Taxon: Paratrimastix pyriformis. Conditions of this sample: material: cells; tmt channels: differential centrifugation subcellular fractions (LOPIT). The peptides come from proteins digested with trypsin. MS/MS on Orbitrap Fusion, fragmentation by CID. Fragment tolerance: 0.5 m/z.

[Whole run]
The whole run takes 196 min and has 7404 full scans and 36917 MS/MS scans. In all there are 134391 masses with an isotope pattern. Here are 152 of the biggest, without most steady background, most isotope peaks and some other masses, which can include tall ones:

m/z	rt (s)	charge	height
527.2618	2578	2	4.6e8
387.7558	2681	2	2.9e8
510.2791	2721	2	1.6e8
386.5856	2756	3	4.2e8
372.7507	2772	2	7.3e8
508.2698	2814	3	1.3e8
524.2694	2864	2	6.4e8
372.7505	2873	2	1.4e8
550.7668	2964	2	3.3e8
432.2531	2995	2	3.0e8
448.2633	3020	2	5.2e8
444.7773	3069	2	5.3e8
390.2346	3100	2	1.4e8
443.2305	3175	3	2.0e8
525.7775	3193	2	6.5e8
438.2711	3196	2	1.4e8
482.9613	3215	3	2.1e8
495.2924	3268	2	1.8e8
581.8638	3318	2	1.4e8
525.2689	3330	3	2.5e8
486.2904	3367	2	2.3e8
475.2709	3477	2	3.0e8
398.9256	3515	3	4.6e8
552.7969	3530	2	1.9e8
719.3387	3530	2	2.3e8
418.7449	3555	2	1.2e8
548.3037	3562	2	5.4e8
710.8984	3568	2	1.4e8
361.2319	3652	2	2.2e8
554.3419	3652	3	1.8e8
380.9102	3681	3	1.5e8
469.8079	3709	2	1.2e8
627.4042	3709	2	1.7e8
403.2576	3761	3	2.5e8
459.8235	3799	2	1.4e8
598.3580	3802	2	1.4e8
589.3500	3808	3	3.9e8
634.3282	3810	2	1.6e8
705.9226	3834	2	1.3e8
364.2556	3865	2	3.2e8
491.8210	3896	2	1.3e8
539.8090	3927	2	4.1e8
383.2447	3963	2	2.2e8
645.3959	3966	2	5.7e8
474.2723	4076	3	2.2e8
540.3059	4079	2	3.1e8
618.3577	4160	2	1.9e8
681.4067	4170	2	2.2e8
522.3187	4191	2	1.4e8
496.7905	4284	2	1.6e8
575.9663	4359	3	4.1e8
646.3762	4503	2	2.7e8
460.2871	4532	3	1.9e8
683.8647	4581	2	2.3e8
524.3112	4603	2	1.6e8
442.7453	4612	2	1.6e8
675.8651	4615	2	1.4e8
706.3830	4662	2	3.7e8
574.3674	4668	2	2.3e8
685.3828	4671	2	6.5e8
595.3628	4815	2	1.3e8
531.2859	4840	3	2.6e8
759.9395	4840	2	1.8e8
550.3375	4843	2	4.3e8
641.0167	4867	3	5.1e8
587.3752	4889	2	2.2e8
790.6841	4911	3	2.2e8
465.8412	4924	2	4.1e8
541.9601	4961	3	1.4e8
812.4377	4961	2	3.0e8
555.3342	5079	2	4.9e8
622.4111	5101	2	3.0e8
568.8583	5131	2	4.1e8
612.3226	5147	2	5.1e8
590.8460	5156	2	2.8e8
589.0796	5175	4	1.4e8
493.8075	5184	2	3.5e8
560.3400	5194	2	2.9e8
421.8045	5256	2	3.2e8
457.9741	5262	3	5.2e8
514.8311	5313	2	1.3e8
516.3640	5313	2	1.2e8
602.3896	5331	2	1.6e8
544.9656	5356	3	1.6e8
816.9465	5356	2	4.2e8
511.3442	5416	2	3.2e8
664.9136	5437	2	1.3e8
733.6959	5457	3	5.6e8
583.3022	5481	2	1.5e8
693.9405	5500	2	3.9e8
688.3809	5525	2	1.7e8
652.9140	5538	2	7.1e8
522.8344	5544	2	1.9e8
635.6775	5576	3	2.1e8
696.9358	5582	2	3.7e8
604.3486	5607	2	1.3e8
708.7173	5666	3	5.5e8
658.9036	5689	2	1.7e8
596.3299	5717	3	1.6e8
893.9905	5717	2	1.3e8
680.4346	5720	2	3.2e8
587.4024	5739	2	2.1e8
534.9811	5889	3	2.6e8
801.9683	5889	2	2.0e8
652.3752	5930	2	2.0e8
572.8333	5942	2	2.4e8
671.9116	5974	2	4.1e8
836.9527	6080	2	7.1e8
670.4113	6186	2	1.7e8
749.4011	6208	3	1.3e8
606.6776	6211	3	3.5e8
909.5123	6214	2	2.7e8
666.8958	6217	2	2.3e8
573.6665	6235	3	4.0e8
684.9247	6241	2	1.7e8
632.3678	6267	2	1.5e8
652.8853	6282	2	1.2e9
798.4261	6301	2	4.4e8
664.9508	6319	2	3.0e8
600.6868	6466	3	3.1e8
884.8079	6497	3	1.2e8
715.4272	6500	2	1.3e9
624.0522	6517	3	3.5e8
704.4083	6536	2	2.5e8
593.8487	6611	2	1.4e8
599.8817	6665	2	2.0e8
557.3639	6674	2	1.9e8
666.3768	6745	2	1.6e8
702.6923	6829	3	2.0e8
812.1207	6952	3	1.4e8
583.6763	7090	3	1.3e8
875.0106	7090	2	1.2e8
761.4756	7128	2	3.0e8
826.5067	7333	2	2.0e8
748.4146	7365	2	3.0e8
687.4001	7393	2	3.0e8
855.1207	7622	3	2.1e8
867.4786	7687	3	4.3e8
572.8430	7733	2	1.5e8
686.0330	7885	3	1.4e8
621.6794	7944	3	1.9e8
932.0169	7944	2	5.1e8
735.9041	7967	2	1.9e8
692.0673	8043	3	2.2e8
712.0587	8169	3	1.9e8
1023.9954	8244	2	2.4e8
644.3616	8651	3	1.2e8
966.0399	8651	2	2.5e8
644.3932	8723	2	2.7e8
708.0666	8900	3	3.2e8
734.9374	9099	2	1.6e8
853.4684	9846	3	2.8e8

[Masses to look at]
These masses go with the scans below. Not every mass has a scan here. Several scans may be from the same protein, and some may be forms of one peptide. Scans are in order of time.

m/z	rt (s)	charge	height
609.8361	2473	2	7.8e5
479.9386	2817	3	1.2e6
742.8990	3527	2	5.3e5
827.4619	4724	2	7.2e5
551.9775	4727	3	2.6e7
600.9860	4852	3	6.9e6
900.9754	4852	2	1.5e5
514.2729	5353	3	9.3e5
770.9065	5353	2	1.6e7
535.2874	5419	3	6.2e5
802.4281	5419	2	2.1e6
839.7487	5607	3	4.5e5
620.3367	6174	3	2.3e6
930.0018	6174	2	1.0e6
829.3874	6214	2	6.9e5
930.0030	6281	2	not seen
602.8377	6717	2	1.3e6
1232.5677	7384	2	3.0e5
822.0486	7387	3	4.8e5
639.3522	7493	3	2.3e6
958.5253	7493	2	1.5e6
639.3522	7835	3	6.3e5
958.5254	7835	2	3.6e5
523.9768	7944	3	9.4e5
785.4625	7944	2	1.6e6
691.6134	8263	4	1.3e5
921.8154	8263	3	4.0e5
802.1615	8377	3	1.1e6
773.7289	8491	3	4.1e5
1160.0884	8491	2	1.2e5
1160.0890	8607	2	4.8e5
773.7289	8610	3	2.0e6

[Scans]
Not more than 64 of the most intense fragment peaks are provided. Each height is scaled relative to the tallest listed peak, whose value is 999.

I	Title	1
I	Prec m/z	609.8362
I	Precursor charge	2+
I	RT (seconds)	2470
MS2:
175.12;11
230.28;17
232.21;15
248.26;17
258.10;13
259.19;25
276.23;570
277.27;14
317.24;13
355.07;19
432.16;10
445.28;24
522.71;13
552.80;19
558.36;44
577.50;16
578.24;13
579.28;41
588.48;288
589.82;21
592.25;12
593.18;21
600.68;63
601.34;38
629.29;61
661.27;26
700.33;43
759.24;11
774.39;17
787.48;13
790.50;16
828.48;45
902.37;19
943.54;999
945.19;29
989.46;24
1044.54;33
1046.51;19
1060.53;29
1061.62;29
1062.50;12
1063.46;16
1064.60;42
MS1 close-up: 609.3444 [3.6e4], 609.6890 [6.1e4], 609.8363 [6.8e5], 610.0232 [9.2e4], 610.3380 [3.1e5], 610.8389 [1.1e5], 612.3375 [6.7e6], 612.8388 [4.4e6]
Best hit: [+229.1629]-SQLAAQDTR
Certainty: 99%
Source protein: Right handed beta helix domain-containing protein (PAPYR_5482, A0ABQ8ULA3)
Annotation: y1 175.12 | y2-17 259.19 | y2 276.23 | b2 445.28 | b3 558.36 | b4 629.29 | y6 661.27 | b5 700.33 | b6 828.48 | b7 943.54 | b8 1044.54

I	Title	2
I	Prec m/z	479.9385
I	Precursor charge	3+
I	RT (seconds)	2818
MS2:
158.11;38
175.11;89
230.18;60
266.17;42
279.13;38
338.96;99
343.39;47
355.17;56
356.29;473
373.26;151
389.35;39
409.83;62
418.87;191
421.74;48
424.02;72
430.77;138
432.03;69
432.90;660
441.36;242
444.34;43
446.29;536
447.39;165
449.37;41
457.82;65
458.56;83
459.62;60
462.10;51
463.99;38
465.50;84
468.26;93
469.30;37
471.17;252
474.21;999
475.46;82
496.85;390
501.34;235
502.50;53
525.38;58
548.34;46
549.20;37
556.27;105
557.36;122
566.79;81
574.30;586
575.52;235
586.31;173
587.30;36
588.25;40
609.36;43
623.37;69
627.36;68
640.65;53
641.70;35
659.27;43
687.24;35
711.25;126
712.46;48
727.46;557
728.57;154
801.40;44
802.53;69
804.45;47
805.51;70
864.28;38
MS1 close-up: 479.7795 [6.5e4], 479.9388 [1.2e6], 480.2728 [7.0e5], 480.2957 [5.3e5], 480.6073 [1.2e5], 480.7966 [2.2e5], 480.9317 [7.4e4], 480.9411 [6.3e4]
Best hit: [+229.1629]-LTGPEHQGTIR
Certainty: 99%
Source protein: Right handed beta helix domain-containing protein (PAPYR_5482, A0ABQ8ULA3)
Annotation: y1-17 158.11 | y1 175.11 | b1 343.39 | y6^2 356.29 | y3 389.35 | b6^2 432.90 | b2 444.34 | y4 446.29 | y4 M+1 447.39 | prec-18^3 474.21 | b7^2 496.85 | b3 501.34 | b3 M+1 502.50 | b8^2 525.38 | y10^2 548.34 | y5-17 557.36 | b9-18^2 566.79 | y5 574.30 | y6 711.25 | b5 727.46 | b5 M+1 728.57

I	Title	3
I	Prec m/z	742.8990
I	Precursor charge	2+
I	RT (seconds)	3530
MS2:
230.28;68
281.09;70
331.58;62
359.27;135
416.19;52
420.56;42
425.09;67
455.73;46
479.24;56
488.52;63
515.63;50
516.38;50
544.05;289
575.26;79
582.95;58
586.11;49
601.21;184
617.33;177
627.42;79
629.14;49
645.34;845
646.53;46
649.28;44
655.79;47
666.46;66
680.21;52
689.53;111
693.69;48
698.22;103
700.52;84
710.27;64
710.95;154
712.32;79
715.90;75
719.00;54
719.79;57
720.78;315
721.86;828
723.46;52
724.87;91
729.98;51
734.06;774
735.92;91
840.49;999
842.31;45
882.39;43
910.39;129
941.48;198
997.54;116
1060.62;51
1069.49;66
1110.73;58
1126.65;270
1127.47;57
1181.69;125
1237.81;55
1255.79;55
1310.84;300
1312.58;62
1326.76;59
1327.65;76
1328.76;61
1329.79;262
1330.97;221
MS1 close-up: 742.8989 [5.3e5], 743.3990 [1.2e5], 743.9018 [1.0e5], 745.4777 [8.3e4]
Best hit: [+229.1629]-EGQTPPASLAER
Certainty: 99%
Source protein: sn-1-specific diacylglycerol lipase (PAPYR_246, A0ABQ8V050)
Annotation: b1 359.27 | b2 416.19 | a3 516.38 | y5 575.26 | a4 617.33 | b4-18 627.42 | b4 645.34 | b4 M+1 646.53 | prec-18^2 734.06 | y8 840.49 | b7 910.39 | y9 941.48 | b8 997.54 | b9 1110.73 | y11 1126.65 | y11 M+1 1127.47 | b10 1181.69 | b11 1310.84

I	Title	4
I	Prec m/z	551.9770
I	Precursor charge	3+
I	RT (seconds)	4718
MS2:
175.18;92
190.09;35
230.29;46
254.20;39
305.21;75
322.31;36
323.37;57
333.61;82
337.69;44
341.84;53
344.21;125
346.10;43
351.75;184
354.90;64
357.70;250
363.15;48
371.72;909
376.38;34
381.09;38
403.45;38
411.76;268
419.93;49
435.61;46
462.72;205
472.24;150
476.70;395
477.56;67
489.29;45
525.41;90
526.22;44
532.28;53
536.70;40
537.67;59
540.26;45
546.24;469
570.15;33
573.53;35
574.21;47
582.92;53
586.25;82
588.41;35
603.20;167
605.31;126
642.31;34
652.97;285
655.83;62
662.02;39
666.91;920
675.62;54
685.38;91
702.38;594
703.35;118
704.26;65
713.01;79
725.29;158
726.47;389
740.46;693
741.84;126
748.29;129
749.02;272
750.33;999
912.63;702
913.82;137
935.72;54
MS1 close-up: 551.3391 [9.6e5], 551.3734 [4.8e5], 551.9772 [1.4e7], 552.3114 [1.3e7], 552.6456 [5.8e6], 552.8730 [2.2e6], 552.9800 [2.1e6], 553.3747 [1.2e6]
Best hit: [+229.1629]-NQNRPIPPWFR
Certainty: 99%
Source protein: Large subunit ribosomal protein L39e (PAPYR_10968, A0ABQ8U4T2)
Annotation: y1 175.18 | y2-17 305.21 | y2 322.31 | b1 344.21 | y5^2 351.75 | b4^2 371.72 | b2 472.24 | b6^2 476.70 | b7^2 525.41 | prec-18^3 546.24 | b3 586.25 | y4 605.31 | y10^2 655.83 | b9^2 666.91 | y5-17 685.38 | y5 702.38 | y5 M+1 703.35 | b4-17 725.29 | b10^2 740.46 | y7 912.63 | y7 M+1 913.82

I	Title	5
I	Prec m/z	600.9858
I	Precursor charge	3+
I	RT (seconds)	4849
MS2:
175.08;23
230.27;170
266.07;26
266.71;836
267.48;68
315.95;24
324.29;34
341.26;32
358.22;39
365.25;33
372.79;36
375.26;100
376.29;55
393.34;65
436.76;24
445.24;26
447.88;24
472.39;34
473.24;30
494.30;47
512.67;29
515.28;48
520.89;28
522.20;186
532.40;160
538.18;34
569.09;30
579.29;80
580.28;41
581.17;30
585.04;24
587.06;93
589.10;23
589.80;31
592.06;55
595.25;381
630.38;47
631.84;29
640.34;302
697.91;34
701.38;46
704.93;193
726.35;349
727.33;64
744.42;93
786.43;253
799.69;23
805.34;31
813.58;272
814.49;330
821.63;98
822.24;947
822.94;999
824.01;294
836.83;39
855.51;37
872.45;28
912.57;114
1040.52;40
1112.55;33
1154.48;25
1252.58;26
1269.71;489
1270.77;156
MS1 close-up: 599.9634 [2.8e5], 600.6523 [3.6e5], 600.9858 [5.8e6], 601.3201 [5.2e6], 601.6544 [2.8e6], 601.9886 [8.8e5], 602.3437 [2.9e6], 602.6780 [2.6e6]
Best hit: [+229.1629]-YEGFWQNDK[+229.1629]R
Certainty: 99%
Source protein: Phosphatidylinositol-4-phosphate 5-kinase (PAPYR_4355, A0ABQ8UMC9)
Annotation: y1 175.08 | y2^2 266.71 | y3^2 324.29 | a1 365.25 | b1 393.34 | y5^2 445.24 | b5-18^2 447.88 | a2 494.30 | b6^2 520.89 | b2 522.20 | y2 532.40 | b3 579.29 | b3 M+1 580.28 | prec-18^3 595.25 | y3-17 630.38 | y8^2 640.34 | y9^2 704.93 | b4 726.35 | b4 M+1 727.33 | y4-17 744.42 | b5 912.57 | b6 1040.52 | b7 1154.48 | b8-17 1252.58 | b8 1269.71 | b8 M+1 1270.77

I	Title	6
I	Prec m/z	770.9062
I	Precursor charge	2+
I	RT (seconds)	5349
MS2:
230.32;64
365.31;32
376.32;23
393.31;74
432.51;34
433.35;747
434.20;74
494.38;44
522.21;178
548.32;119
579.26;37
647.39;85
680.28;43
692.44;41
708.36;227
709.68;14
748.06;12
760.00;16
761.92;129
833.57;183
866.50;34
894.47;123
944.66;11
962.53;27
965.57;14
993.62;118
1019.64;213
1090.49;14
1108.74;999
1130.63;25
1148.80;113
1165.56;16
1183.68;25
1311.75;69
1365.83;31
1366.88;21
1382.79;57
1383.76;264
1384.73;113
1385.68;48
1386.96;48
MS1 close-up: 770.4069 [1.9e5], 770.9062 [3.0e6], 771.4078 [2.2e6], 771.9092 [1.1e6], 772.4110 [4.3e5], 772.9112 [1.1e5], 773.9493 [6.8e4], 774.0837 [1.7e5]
Best hit: [+229.1629]-YEGEWVDGK[+229.1629]
Certainty: 99%
Source protein: Phosphatidylinositol-4-phosphate 5-kinase (PAPYR_4355, A0ABQ8UMC9)
Annotation: a1 365.31 | y1 376.32 | b1 393.31 | y2 433.35 | y2 M+1 434.20 | a2 494.38 | b2 522.21 | y3 548.32 | b3 579.26 | y4 647.39 | a4 680.28 | b4 708.36 | prec-18^2 761.92 | y5 833.57 | a5 866.50 | b5 894.47 | y6-18 944.66 | y6 962.53 | b6 993.62 | y7 1019.64 | b7-18 1090.49 | b7 1108.74 | y8-18 1130.63 | y8 1148.80 | b8 1165.56

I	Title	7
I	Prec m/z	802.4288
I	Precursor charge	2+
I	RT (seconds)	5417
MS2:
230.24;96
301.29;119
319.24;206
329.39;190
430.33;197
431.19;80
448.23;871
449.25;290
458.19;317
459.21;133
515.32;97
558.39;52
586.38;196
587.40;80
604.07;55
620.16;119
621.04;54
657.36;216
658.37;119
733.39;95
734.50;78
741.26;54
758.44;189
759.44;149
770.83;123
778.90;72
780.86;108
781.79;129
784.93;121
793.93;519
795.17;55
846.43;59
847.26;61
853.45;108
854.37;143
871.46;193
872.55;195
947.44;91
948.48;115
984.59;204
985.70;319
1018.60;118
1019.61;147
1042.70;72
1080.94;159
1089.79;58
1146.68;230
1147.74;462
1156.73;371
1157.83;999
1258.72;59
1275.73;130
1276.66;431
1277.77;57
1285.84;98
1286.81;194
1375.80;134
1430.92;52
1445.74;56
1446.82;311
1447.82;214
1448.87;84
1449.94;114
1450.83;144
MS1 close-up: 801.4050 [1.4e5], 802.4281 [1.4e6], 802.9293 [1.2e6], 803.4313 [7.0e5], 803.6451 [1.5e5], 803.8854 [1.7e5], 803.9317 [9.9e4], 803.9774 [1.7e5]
Best hit: [+229.1629]-VEGAATLIGDEGSR
Certainty: 99%
Source protein: Right handed beta helix domain-containing protein (PAPYR_5482, A0ABQ8ULA3)
Annotation: a1 301.29 | y3 319.24 | b1 329.39 | a2 430.33 | y4 448.23 | y4 M+1 449.25 | b2 458.19 | b2 M+1 459.21 | b3 515.32 | a4 558.39 | b4 586.38 | b4 M+1 587.40 | y6 620.16 | y6 M+1 621.04 | b5 657.36 | b5 M+1 658.37 | y7 733.39 | b6 758.44 | y8 846.43 | b7-18 853.45 | b7 871.46 | y9 947.44 | b8 984.59 | y10 1018.60 | y11 1089.79 | y12 1146.68 | b10 1156.73 | y13-17 1258.72 | y13 1275.73 | b11 1285.84

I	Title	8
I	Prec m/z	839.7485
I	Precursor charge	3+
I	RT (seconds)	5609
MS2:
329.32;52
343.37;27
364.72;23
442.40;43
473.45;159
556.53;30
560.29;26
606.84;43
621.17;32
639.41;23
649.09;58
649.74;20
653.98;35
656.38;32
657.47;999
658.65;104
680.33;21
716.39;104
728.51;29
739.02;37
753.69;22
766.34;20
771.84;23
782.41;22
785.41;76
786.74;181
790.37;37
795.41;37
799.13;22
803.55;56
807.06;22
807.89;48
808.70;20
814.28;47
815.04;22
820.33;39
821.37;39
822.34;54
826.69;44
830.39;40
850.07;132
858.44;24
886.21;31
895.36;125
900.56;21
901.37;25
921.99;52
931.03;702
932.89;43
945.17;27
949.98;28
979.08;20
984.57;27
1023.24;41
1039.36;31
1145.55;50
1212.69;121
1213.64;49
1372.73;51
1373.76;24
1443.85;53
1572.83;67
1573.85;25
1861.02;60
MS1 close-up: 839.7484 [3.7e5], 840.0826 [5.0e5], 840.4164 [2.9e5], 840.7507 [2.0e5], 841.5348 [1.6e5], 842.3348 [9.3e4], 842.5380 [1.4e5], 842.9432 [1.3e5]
Best hit: [+229.1629]-LVNC[+57.0215]PGNDIC[+57.0215]AEC[+57.0215]GAPSPK[+229.1629]
Certainty: 99%
Source protein: ADP-ribosylation factor GTPase-activating protein AGD12 (PAPYR_6148, A0ABQ8UG11)
Annotation: y4^2 329.32 | b1 343.37 | b2 442.40 | y2 473.45 | b3 556.53 | y3 560.29 | b9^2 606.84 | y4-18 639.41 | y4 657.47 | y4 M+1 658.65 | b4 716.39 | y5 728.51 | b12^2 786.74 | b5-18 795.41 | b14^2 895.36 | b15-18^2 921.99 | b15^2 931.03 | b7 984.57 | b17^2 1023.24 | y9 1145.55 | b9 1212.69 | b9 M+1 1213.64 | b10 1372.73 | b10 M+1 1373.76 | b11 1443.85 | b12 1572.83 | b12 M+1 1573.85 | b15 1861.02

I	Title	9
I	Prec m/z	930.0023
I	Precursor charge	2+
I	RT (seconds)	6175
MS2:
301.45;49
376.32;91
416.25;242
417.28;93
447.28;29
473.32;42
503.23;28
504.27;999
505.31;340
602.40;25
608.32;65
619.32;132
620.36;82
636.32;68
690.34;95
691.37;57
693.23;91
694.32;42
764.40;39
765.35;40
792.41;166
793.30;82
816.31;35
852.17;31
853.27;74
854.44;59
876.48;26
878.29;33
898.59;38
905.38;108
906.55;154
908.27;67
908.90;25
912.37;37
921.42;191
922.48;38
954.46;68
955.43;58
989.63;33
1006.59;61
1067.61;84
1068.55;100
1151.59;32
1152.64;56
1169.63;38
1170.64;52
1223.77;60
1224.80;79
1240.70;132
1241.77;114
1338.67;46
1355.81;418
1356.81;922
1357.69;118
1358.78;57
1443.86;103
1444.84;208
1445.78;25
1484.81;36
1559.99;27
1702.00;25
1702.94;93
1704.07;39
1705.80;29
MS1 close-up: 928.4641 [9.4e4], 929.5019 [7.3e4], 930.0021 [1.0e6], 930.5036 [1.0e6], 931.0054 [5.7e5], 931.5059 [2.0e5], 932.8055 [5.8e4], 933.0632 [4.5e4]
Best hit: [+229.1629]-ADGYGVLTYAN[+0.9840]GAK[+229.1629]
Certainty: 99%
Source protein: Phosphatidylinositol-4-phosphate 5-kinase (PAPYR_4355, A0ABQ8UMC9)
Annotation: y1 376.32 | b2 416.25 | b2 M+1 417.28 | y2 447.28 | b3 473.32 | y3 504.27 | y3 M+1 505.31 | y4-17 602.40 | a4 608.32 | y4 619.32 | b4 636.32 | y5 690.34 | b5 693.23 | b5 M+1 694.32 | a6 764.40 | b6 792.41 | b6 M+1 793.30 | y6 853.27 | b7 905.38 | y7 954.46 | b8 1006.59 | y8 1067.61 | b9-18 1151.59 | b9 1169.63 | y10 1223.77 | b10 1240.70 | b10 M+1 1241.77 | b11-17 1338.67 | b11 1355.81 | y12 1443.86

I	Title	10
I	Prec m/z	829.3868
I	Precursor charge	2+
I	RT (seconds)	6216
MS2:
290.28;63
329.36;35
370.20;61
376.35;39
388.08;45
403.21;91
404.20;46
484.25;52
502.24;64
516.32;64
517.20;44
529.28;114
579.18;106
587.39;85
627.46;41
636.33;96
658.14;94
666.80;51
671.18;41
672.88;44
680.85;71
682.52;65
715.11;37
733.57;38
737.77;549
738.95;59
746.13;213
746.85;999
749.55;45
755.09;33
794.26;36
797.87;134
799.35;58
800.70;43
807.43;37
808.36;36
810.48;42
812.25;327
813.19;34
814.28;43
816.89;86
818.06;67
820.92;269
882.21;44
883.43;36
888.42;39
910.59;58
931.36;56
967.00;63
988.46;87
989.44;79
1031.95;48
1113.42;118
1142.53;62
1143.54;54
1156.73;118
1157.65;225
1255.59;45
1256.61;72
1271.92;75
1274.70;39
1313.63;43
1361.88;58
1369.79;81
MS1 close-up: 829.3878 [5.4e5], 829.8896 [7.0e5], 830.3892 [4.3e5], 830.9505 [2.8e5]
Best hit: none found

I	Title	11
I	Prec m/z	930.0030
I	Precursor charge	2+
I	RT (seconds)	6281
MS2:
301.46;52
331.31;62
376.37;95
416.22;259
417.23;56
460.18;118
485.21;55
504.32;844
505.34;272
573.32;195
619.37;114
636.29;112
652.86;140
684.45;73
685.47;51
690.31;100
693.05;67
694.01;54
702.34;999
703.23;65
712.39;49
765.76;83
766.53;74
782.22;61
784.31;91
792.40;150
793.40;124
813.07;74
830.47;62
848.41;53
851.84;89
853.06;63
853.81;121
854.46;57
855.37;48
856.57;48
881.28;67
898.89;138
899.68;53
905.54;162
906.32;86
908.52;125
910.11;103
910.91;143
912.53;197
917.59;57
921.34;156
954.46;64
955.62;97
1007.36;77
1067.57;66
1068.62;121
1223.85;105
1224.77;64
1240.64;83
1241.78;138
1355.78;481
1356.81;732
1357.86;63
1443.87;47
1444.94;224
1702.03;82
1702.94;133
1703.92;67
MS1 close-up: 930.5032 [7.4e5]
The same precursor as scan 9, but 2 min later. The peaks in common include scan 9's y1, y3, y4, y5, y7, y8, y10 and y12.
Best hit: [+229.1629]-ADGYGVLTYAN[+0.9840]GAK[+229.1629]
Certainty: 99%
Source protein: Phosphatidylinositol-4-phosphate 5-kinase (PAPYR_4355, A0ABQ8UMC9)
Annotation: y1 376.37 | b2 416.22 | b2 M+1 417.23 | y3 504.32 | y3 M+1 505.34 | y4 619.37 | b4 636.29 | y5 690.31 | b6 792.40 | b7 905.54 | prec-18^2 921.34 | y7 954.46 | y8 1067.57 | y10 1223.85 | y10 M+1 1224.77 | b10 1240.64 | b11 1355.78 | y12 1443.87

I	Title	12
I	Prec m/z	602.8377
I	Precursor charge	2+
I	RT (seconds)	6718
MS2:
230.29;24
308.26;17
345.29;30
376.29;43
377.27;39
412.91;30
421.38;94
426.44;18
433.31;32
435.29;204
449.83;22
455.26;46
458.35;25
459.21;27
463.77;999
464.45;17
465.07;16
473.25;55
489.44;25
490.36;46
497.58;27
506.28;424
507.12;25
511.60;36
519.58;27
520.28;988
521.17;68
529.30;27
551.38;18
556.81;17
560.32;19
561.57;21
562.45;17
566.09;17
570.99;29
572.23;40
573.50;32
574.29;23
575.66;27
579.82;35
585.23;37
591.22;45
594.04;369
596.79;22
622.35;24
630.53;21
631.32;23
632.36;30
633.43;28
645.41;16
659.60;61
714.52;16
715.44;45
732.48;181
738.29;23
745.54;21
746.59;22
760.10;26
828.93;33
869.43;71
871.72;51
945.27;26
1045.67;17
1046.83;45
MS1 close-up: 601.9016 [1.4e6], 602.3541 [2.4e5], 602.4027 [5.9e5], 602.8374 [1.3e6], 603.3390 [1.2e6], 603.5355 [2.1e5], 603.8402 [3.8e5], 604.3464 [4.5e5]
Best hit: [+229.1629]-FLNQHGIF
Certainty: 80%
Source protein: TmcB/TmcC TPR repeats domain-containing protein (PAPYR_3734, A0ABQ8UQN2), if the peptide is right
Annotation: b5^2 435.29 | b6^2 463.77 | y4 473.25 | b2 490.36 | b7^2 520.28 | prec-18^2 594.04 | b4 732.48 | b5 869.43

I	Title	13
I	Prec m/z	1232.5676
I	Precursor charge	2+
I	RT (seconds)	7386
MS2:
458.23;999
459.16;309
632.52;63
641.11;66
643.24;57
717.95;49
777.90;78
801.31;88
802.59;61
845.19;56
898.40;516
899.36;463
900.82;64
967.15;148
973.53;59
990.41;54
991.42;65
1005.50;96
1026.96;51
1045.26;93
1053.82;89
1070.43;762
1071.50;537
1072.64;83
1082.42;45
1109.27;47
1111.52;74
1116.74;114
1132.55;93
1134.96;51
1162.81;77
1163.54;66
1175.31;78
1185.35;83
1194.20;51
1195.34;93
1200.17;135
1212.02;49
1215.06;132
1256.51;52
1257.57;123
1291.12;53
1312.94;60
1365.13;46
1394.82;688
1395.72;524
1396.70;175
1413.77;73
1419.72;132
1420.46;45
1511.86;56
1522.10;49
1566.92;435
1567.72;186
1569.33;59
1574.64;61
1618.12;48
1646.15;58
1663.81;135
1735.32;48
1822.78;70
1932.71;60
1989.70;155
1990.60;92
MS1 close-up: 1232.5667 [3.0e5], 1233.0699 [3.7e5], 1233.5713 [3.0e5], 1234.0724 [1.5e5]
Best hit: [+229.1629]-IN[+0.9840]GQGTLMYADGDSYTGEWR
Certainty: 85%
Source protein: Phosphatidylinositol-4-phosphate 5-kinase (PAPYR_4355, A0ABQ8UMC9)
Annotation: b2 458.23 | b2 M+1 459.16 | b4 643.24 | b6 801.31 | y7 898.40 | y9 1070.43 | y9 M+1 1071.50 | y10 1185.35 | y11 1256.51 | b11 1394.82 | b11 M+1 1395.72 | y12 1419.72 | b13 1566.92 | y14 1663.81 | y17-17 1932.71

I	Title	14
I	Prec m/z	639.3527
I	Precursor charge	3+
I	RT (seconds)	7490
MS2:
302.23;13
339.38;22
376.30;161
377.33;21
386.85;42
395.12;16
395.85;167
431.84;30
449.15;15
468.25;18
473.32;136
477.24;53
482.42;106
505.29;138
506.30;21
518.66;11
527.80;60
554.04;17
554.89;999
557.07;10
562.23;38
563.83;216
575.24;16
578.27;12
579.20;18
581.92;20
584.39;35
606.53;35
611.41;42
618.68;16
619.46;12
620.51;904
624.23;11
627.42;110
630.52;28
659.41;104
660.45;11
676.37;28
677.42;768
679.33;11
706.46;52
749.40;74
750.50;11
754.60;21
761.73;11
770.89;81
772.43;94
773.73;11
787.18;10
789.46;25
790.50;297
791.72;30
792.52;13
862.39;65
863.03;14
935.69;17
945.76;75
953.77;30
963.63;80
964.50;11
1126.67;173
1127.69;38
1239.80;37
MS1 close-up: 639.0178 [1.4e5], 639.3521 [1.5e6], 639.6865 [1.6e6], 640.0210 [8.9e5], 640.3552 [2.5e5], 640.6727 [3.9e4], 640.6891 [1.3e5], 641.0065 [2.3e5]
Best hit: [+229.1629]-EGYGILTYIN[+0.9840]GEK[+229.1629]
Certainty: 98%
Source protein: Phosphatidylinositol-4-phosphate 5-kinase (PAPYR_4355, A0ABQ8UMC9)
Annotation: y4^2 339.38 | y1 376.30 | y1 M+1 377.33 | y5^2 395.85 | b6^2 431.84 | b7-18^2 473.32 | y6^2 477.24 | b7^2 482.42 | y2 505.29 | y2 M+1 506.30 | y7^2 527.80 | b8-18^2 554.89 | b8^2 563.83 | y8^2 584.39 | b9-18^2 611.41 | b9^2 620.51 | y4-18 659.41 | y4-18 M+1 660.45 | y4 677.42 | b11^2 706.46 | b5 749.40 | b5 M+1 750.50 | y5-18 772.43 | y5 790.50 | b6 862.39 | b7 963.63 | b7 M+1 964.50 | b8 1126.67 | b8 M+1 1127.69 | b9 1239.80

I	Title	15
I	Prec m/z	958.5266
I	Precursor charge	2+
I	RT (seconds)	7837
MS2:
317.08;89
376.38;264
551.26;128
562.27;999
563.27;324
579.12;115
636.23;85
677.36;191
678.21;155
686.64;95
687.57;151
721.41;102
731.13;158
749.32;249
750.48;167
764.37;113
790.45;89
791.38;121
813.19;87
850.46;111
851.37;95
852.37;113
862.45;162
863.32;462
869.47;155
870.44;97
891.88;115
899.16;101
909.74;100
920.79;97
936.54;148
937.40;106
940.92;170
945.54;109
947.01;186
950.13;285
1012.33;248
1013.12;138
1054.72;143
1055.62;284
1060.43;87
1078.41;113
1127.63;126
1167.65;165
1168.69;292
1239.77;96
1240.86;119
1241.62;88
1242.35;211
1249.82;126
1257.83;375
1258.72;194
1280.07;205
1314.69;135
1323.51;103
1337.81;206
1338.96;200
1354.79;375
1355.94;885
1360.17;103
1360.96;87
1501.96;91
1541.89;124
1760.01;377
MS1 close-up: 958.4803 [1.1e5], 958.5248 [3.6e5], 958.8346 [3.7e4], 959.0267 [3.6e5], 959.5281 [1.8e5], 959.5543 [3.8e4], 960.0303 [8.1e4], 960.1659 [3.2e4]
Same neutral mass as scan 14, at another charge, but 6 min later. The peaks in common include scan 14's b5, b6, b9, y1, y4 and y5.
Best hit: [+229.1629]-EGYGILTYIN[+0.9840]GEK[+229.1629]
Certainty: 99%
Source protein: Phosphatidylinositol-4-phosphate 5-kinase (PAPYR_4355, A0ABQ8UMC9)
Annotation: y1 376.38 | a3 551.26 | y3 562.27 | y3 M+1 563.27 | b3 579.12 | b4 636.23 | y4 677.36 | a5 721.41 | b5 749.32 | y5 790.45 | b6 862.45 | y6-17 936.54 | y6-17 M+1 937.40 | b7-18 945.54 | y7 1054.72 | y8 1167.65 | b9 1239.77 | y10 1337.81 | y10 M+1 1338.96 | b10 1354.79

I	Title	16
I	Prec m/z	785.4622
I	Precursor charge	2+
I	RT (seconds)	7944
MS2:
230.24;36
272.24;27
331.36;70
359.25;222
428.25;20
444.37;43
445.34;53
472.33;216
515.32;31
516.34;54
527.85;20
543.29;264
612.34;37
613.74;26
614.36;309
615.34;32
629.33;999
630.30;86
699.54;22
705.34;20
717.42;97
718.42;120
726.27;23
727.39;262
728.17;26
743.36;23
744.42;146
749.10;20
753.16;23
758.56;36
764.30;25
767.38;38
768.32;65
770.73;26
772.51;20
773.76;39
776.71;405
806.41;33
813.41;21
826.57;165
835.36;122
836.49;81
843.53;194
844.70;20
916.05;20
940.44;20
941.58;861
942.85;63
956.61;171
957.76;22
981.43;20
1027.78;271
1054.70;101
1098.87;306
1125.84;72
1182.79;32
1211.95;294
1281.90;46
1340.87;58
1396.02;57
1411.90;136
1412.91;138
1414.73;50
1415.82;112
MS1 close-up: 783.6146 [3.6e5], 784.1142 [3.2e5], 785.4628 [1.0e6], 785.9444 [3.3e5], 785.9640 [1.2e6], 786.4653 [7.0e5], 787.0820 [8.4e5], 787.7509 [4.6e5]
Best hit: [+229.1629]-ELAALVDIAGVNR
Certainty: 99%
Source protein: Uncharacterized protein (PAPYR_6590, A0ABQ8UEW2)
Annotation: y2-17 272.24 | a1 331.36 | b1 359.25 | y4-17 428.25 | a2 444.37 | y4 445.34 | b2 472.33 | a3 515.32 | y5 516.34 | b3 543.29 | y6-17 612.34 | b4 614.36 | b4 M+1 615.34 | y6 629.33 | y6 M+1 630.30 | a5 699.54 | y7-17 or b5 727.39 | y7 744.42 | prec-18^2 776.71 | b6 826.57 | y8 843.53 | y8 M+1 844.70 | b7 941.58 | y9 956.61 | y9 M+1 957.76 | y10 1027.78 | b8 1054.70 | y11 1098.87 | b9 1125.84 | b10 1182.79 | y12 1211.95 | b11 1281.90

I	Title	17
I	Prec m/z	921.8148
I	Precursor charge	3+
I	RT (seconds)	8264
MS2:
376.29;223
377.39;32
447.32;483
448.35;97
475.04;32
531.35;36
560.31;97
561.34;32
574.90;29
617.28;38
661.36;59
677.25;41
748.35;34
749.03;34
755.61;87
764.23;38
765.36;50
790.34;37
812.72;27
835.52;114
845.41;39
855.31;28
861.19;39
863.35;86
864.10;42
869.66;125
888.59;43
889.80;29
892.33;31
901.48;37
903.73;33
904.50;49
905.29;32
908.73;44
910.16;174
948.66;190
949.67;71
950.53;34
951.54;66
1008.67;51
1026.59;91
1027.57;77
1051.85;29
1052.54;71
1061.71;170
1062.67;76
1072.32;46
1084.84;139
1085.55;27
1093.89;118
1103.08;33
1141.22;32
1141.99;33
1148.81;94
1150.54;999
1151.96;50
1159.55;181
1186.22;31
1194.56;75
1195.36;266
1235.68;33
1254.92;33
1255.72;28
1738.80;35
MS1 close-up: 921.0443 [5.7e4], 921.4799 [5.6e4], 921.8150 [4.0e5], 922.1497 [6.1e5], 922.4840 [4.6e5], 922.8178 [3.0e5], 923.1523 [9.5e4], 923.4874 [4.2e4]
Best hit: [+229.1629]-TTGGAFAILSSNC[+57.0215]DIYDSTIAK[+229.1629]
Certainty: 99%
Source protein: Right handed beta helix domain-containing protein (PAPYR_5482, A0ABQ8ULA3)
Annotation: y1 376.29 | y1 M+1 377.39 | y2 447.32 | y2 M+1 448.35 | y3 560.31 | y3 M+1 561.34 | b5 617.28 | y4 661.36 | y5 748.35 | b13^2 755.61 | b7 835.52 | y6-18 845.41 | y6 863.35 | b15^2 869.66 | y14^2 908.73 | b8 948.66 | b8 M+1 949.67 | y7 1026.59 | b9 1061.71 | b9 M+1 1062.67 | b10 1148.81 | b20-18^2 1150.54 | b20^2 1159.55 | b21^2 1194.56 | b11 1235.68

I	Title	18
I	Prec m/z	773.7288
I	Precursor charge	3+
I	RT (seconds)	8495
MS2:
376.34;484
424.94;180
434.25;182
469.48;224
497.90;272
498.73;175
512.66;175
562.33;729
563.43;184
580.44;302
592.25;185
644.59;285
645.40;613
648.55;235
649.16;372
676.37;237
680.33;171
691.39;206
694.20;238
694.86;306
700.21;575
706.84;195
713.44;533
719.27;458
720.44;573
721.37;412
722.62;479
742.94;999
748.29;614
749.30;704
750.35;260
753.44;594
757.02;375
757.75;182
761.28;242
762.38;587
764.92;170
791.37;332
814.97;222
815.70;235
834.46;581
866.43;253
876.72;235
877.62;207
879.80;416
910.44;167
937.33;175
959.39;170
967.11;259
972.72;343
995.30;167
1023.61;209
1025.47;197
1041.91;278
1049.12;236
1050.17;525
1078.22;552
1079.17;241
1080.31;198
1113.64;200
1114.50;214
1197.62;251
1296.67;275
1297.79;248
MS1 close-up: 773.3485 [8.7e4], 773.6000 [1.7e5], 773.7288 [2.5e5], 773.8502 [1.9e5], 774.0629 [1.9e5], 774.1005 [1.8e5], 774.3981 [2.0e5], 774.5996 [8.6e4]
Best hit: [+229.1629]-GELFYAN[+0.9840]GDVFQGEWK[+229.1629]
Certainty: 90%
Source protein: Phosphatidylinositol-4-phosphate 5-kinase (PAPYR_4355, A0ABQ8UMC9)
Annotation: y1 376.34 | y2 562.33 | y2 M+1 563.43 | b10^2 649.16 | b4 676.37 | y3 691.39 | b11-18^2 713.44 | b11^2 722.62 | y4 748.29 | b13^2 814.97 | b14^2 879.80 | b6 910.44 | b15^2 972.72 | y6 1023.61 | b7 1025.47 | b9 1197.62 | b10 1296.67 | b10 M+1 1297.79

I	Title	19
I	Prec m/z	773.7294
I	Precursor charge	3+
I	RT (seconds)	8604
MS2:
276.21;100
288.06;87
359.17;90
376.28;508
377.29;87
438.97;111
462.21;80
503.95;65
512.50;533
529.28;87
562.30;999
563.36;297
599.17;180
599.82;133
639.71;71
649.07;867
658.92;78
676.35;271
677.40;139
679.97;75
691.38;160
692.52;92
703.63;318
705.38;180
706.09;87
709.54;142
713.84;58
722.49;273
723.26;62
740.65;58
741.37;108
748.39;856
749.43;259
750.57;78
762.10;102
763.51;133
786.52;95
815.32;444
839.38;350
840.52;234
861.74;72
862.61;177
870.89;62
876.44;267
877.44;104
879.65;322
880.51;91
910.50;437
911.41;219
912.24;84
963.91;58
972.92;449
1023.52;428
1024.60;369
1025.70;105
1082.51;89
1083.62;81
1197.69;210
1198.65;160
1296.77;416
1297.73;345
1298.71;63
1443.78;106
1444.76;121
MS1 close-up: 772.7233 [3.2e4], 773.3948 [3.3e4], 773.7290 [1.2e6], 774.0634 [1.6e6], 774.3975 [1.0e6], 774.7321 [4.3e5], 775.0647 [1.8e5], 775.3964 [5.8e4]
The same precursor as scan 18, but 2 min later. Shared peaks include scan 18's b13^2, b14^2, b15^2, y1, y2, y3, y4 and y6.
Best hit: [+229.1629]-GELFYAN[+0.9840]GDVFQGEWK[+229.1629]
Certainty: 90%
Source protein: Phosphatidylinositol-4-phosphate 5-kinase (PAPYR_4355, A0ABQ8UMC9)
Annotation: y1-17 359.17 | y1 376.28 | y1 M+1 377.29 | y5^2 438.97 | y6^2 512.50 | b3 529.28 | y2 562.30 | y2 M+1 563.36 | b9^2 599.17 | b10^2 649.07 | b4 676.35 | b4 M+1 677.40 | y3 691.38 | y3 M+1 692.52 | y10^2 705.38 | b11^2 722.49 | y11^2 740.65 | y4 748.39 | y4 M+1 749.43 | b12^2 786.52 | b13^2 815.32 | b5 839.38 | b5 M+1 840.52 | y5 876.44 | y5 M+1 877.44 | b14^2 879.65 | b6 910.50 | b6 M+1 911.41 | b15^2 972.92 | y6 1023.52 | b8 1082.51 | b11 1443.78

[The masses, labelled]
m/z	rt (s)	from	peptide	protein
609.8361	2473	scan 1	[+229.1629]-SQLAAQDTR	Right handed beta helix domain-containing protein (A0ABQ8ULA3)
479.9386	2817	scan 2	[+229.1629]-LTGPEHQGTIR	Right handed beta helix domain-containing protein (A0ABQ8ULA3)
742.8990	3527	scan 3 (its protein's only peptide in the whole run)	[+229.1629]-EGQTPPASLAER	sn-1-specific diacylglycerol lipase (A0ABQ8V050) (rests on one peptide)
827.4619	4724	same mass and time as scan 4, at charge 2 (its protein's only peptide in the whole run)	[+229.1629]-NQNRPIPPWFR	Large subunit ribosomal protein L39e (A0ABQ8U4T2) (rests on one peptide)
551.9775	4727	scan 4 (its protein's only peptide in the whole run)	[+229.1629]-NQNRPIPPWFR	Large subunit ribosomal protein L39e (A0ABQ8U4T2) (rests on one peptide)
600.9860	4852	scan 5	[+229.1629]-YEGFWQNDK[+229.1629]R	Phosphatidylinositol-4-phosphate 5-kinase (A0ABQ8UMC9)
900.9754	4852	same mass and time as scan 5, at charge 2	[+229.1629]-YEGFWQNDK[+229.1629]R	Phosphatidylinositol-4-phosphate 5-kinase (A0ABQ8UMC9)
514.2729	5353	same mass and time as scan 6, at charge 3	[+229.1629]-YEGEWVDGK[+229.1629]	Phosphatidylinositol-4-phosphate 5-kinase (A0ABQ8UMC9)
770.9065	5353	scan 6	[+229.1629]-YEGEWVDGK[+229.1629]	Phosphatidylinositol-4-phosphate 5-kinase (A0ABQ8UMC9)
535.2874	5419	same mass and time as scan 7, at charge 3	[+229.1629]-VEGAATLIGDEGSR	Right handed beta helix domain-containing protein (A0ABQ8ULA3)
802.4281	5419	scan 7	[+229.1629]-VEGAATLIGDEGSR	Right handed beta helix domain-containing protein (A0ABQ8ULA3)
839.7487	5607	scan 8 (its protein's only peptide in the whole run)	[+229.1629]-LVNC[+57.0215]PGNDIC[+57.0215]AEC[+57.0215]GAPSPK[+229.1629]	ADP-ribosylation factor GTPase-activating protein AGD12 (A0ABQ8UG11) (rests on one peptide)
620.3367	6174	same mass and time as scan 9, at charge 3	[+229.1629]-ADGYGVLTYAN[+0.9840]GAK[+229.1629]	Phosphatidylinositol-4-phosphate 5-kinase (A0ABQ8UMC9)
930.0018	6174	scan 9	[+229.1629]-ADGYGVLTYAN[+0.9840]GAK[+229.1629]	Phosphatidylinositol-4-phosphate 5-kinase (A0ABQ8UMC9)
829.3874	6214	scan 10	unassigned	-
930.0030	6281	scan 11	[+229.1629]-ADGYGVLTYAN[+0.9840]GAK[+229.1629]	Phosphatidylinositol-4-phosphate 5-kinase (A0ABQ8UMC9)
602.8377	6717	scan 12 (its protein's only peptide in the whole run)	[+229.1629]-FLNQHGIF (uncertain)	TmcB/TmcC TPR repeats domain-containing protein (A0ABQ8UQN2), if the peptide is right (rests on one peptide)
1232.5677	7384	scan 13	[+229.1629]-IN[+0.9840]GQGTLMYADGDSYTGEWR	Phosphatidylinositol-4-phosphate 5-kinase (A0ABQ8UMC9)
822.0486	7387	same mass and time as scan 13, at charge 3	[+229.1629]-IN[+0.9840]GQGTLMYADGDSYTGEWR	Phosphatidylinositol-4-phosphate 5-kinase (A0ABQ8UMC9)
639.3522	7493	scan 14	[+229.1629]-EGYGILTYIN[+0.9840]GEK[+229.1629]	Phosphatidylinositol-4-phosphate 5-kinase (A0ABQ8UMC9)
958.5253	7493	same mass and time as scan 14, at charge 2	[+229.1629]-EGYGILTYIN[+0.9840]GEK[+229.1629]	Phosphatidylinositol-4-phosphate 5-kinase (A0ABQ8UMC9)
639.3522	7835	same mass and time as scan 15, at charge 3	[+229.1629]-EGYGILTYIN[+0.9840]GEK[+229.1629]	Phosphatidylinositol-4-phosphate 5-kinase (A0ABQ8UMC9)
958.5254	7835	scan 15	[+229.1629]-EGYGILTYIN[+0.9840]GEK[+229.1629]	Phosphatidylinositol-4-phosphate 5-kinase (A0ABQ8UMC9)
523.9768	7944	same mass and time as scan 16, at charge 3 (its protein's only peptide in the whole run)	[+229.1629]-ELAALVDIAGVNR	Uncharacterized protein (A0ABQ8UEW2) (rests on one peptide)
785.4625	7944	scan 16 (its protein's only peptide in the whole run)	[+229.1629]-ELAALVDIAGVNR	Uncharacterized protein (A0ABQ8UEW2) (rests on one peptide)
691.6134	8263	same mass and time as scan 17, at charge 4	[+229.1629]-TTGGAFAILSSNC[+57.0215]DIYDSTIAK[+229.1629]	Right handed beta helix domain-containing protein (A0ABQ8ULA3)
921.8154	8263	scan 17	[+229.1629]-TTGGAFAILSSNC[+57.0215]DIYDSTIAK[+229.1629]	Right handed beta helix domain-containing protein (A0ABQ8ULA3)
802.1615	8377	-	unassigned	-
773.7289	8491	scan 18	[+229.1629]-GELFYAN[+0.9840]GDVFQGEWK[+229.1629]	Phosphatidylinositol-4-phosphate 5-kinase (A0ABQ8UMC9)
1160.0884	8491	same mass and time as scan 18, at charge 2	[+229.1629]-GELFYAN[+0.9840]GDVFQGEWK[+229.1629]	Phosphatidylinositol-4-phosphate 5-kinase (A0ABQ8UMC9)
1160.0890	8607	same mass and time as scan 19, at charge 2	[+229.1629]-GELFYAN[+0.9840]GDVFQGEWK[+229.1629]	Phosphatidylinositol-4-phosphate 5-kinase (A0ABQ8UMC9)
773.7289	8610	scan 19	[+229.1629]-GELFYAN[+0.9840]GDVFQGEWK[+229.1629]	Phosphatidylinositol-4-phosphate 5-kinase (A0ABQ8UMC9)

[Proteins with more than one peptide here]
- Scans 1, 2, 7 and 17: 4 peptides of Right handed beta helix domain-containing protein (PAPYR_5482, A0ABQ8ULA3). These scans cover residues 344-354, 433-441, 679-700 and 1196-1209 of its 1689 residues.
- Scans 5, 6, 9, 11, 13, 14, 15, 18 and 19: 6 peptides of Phosphatidylinositol-4-phosphate 5-kinase (PAPYR_4355, A0ABQ8UMC9). These scans cover residues 70-89, 136-144, 192-204, 241-256 and 260-283 of its 347 residues.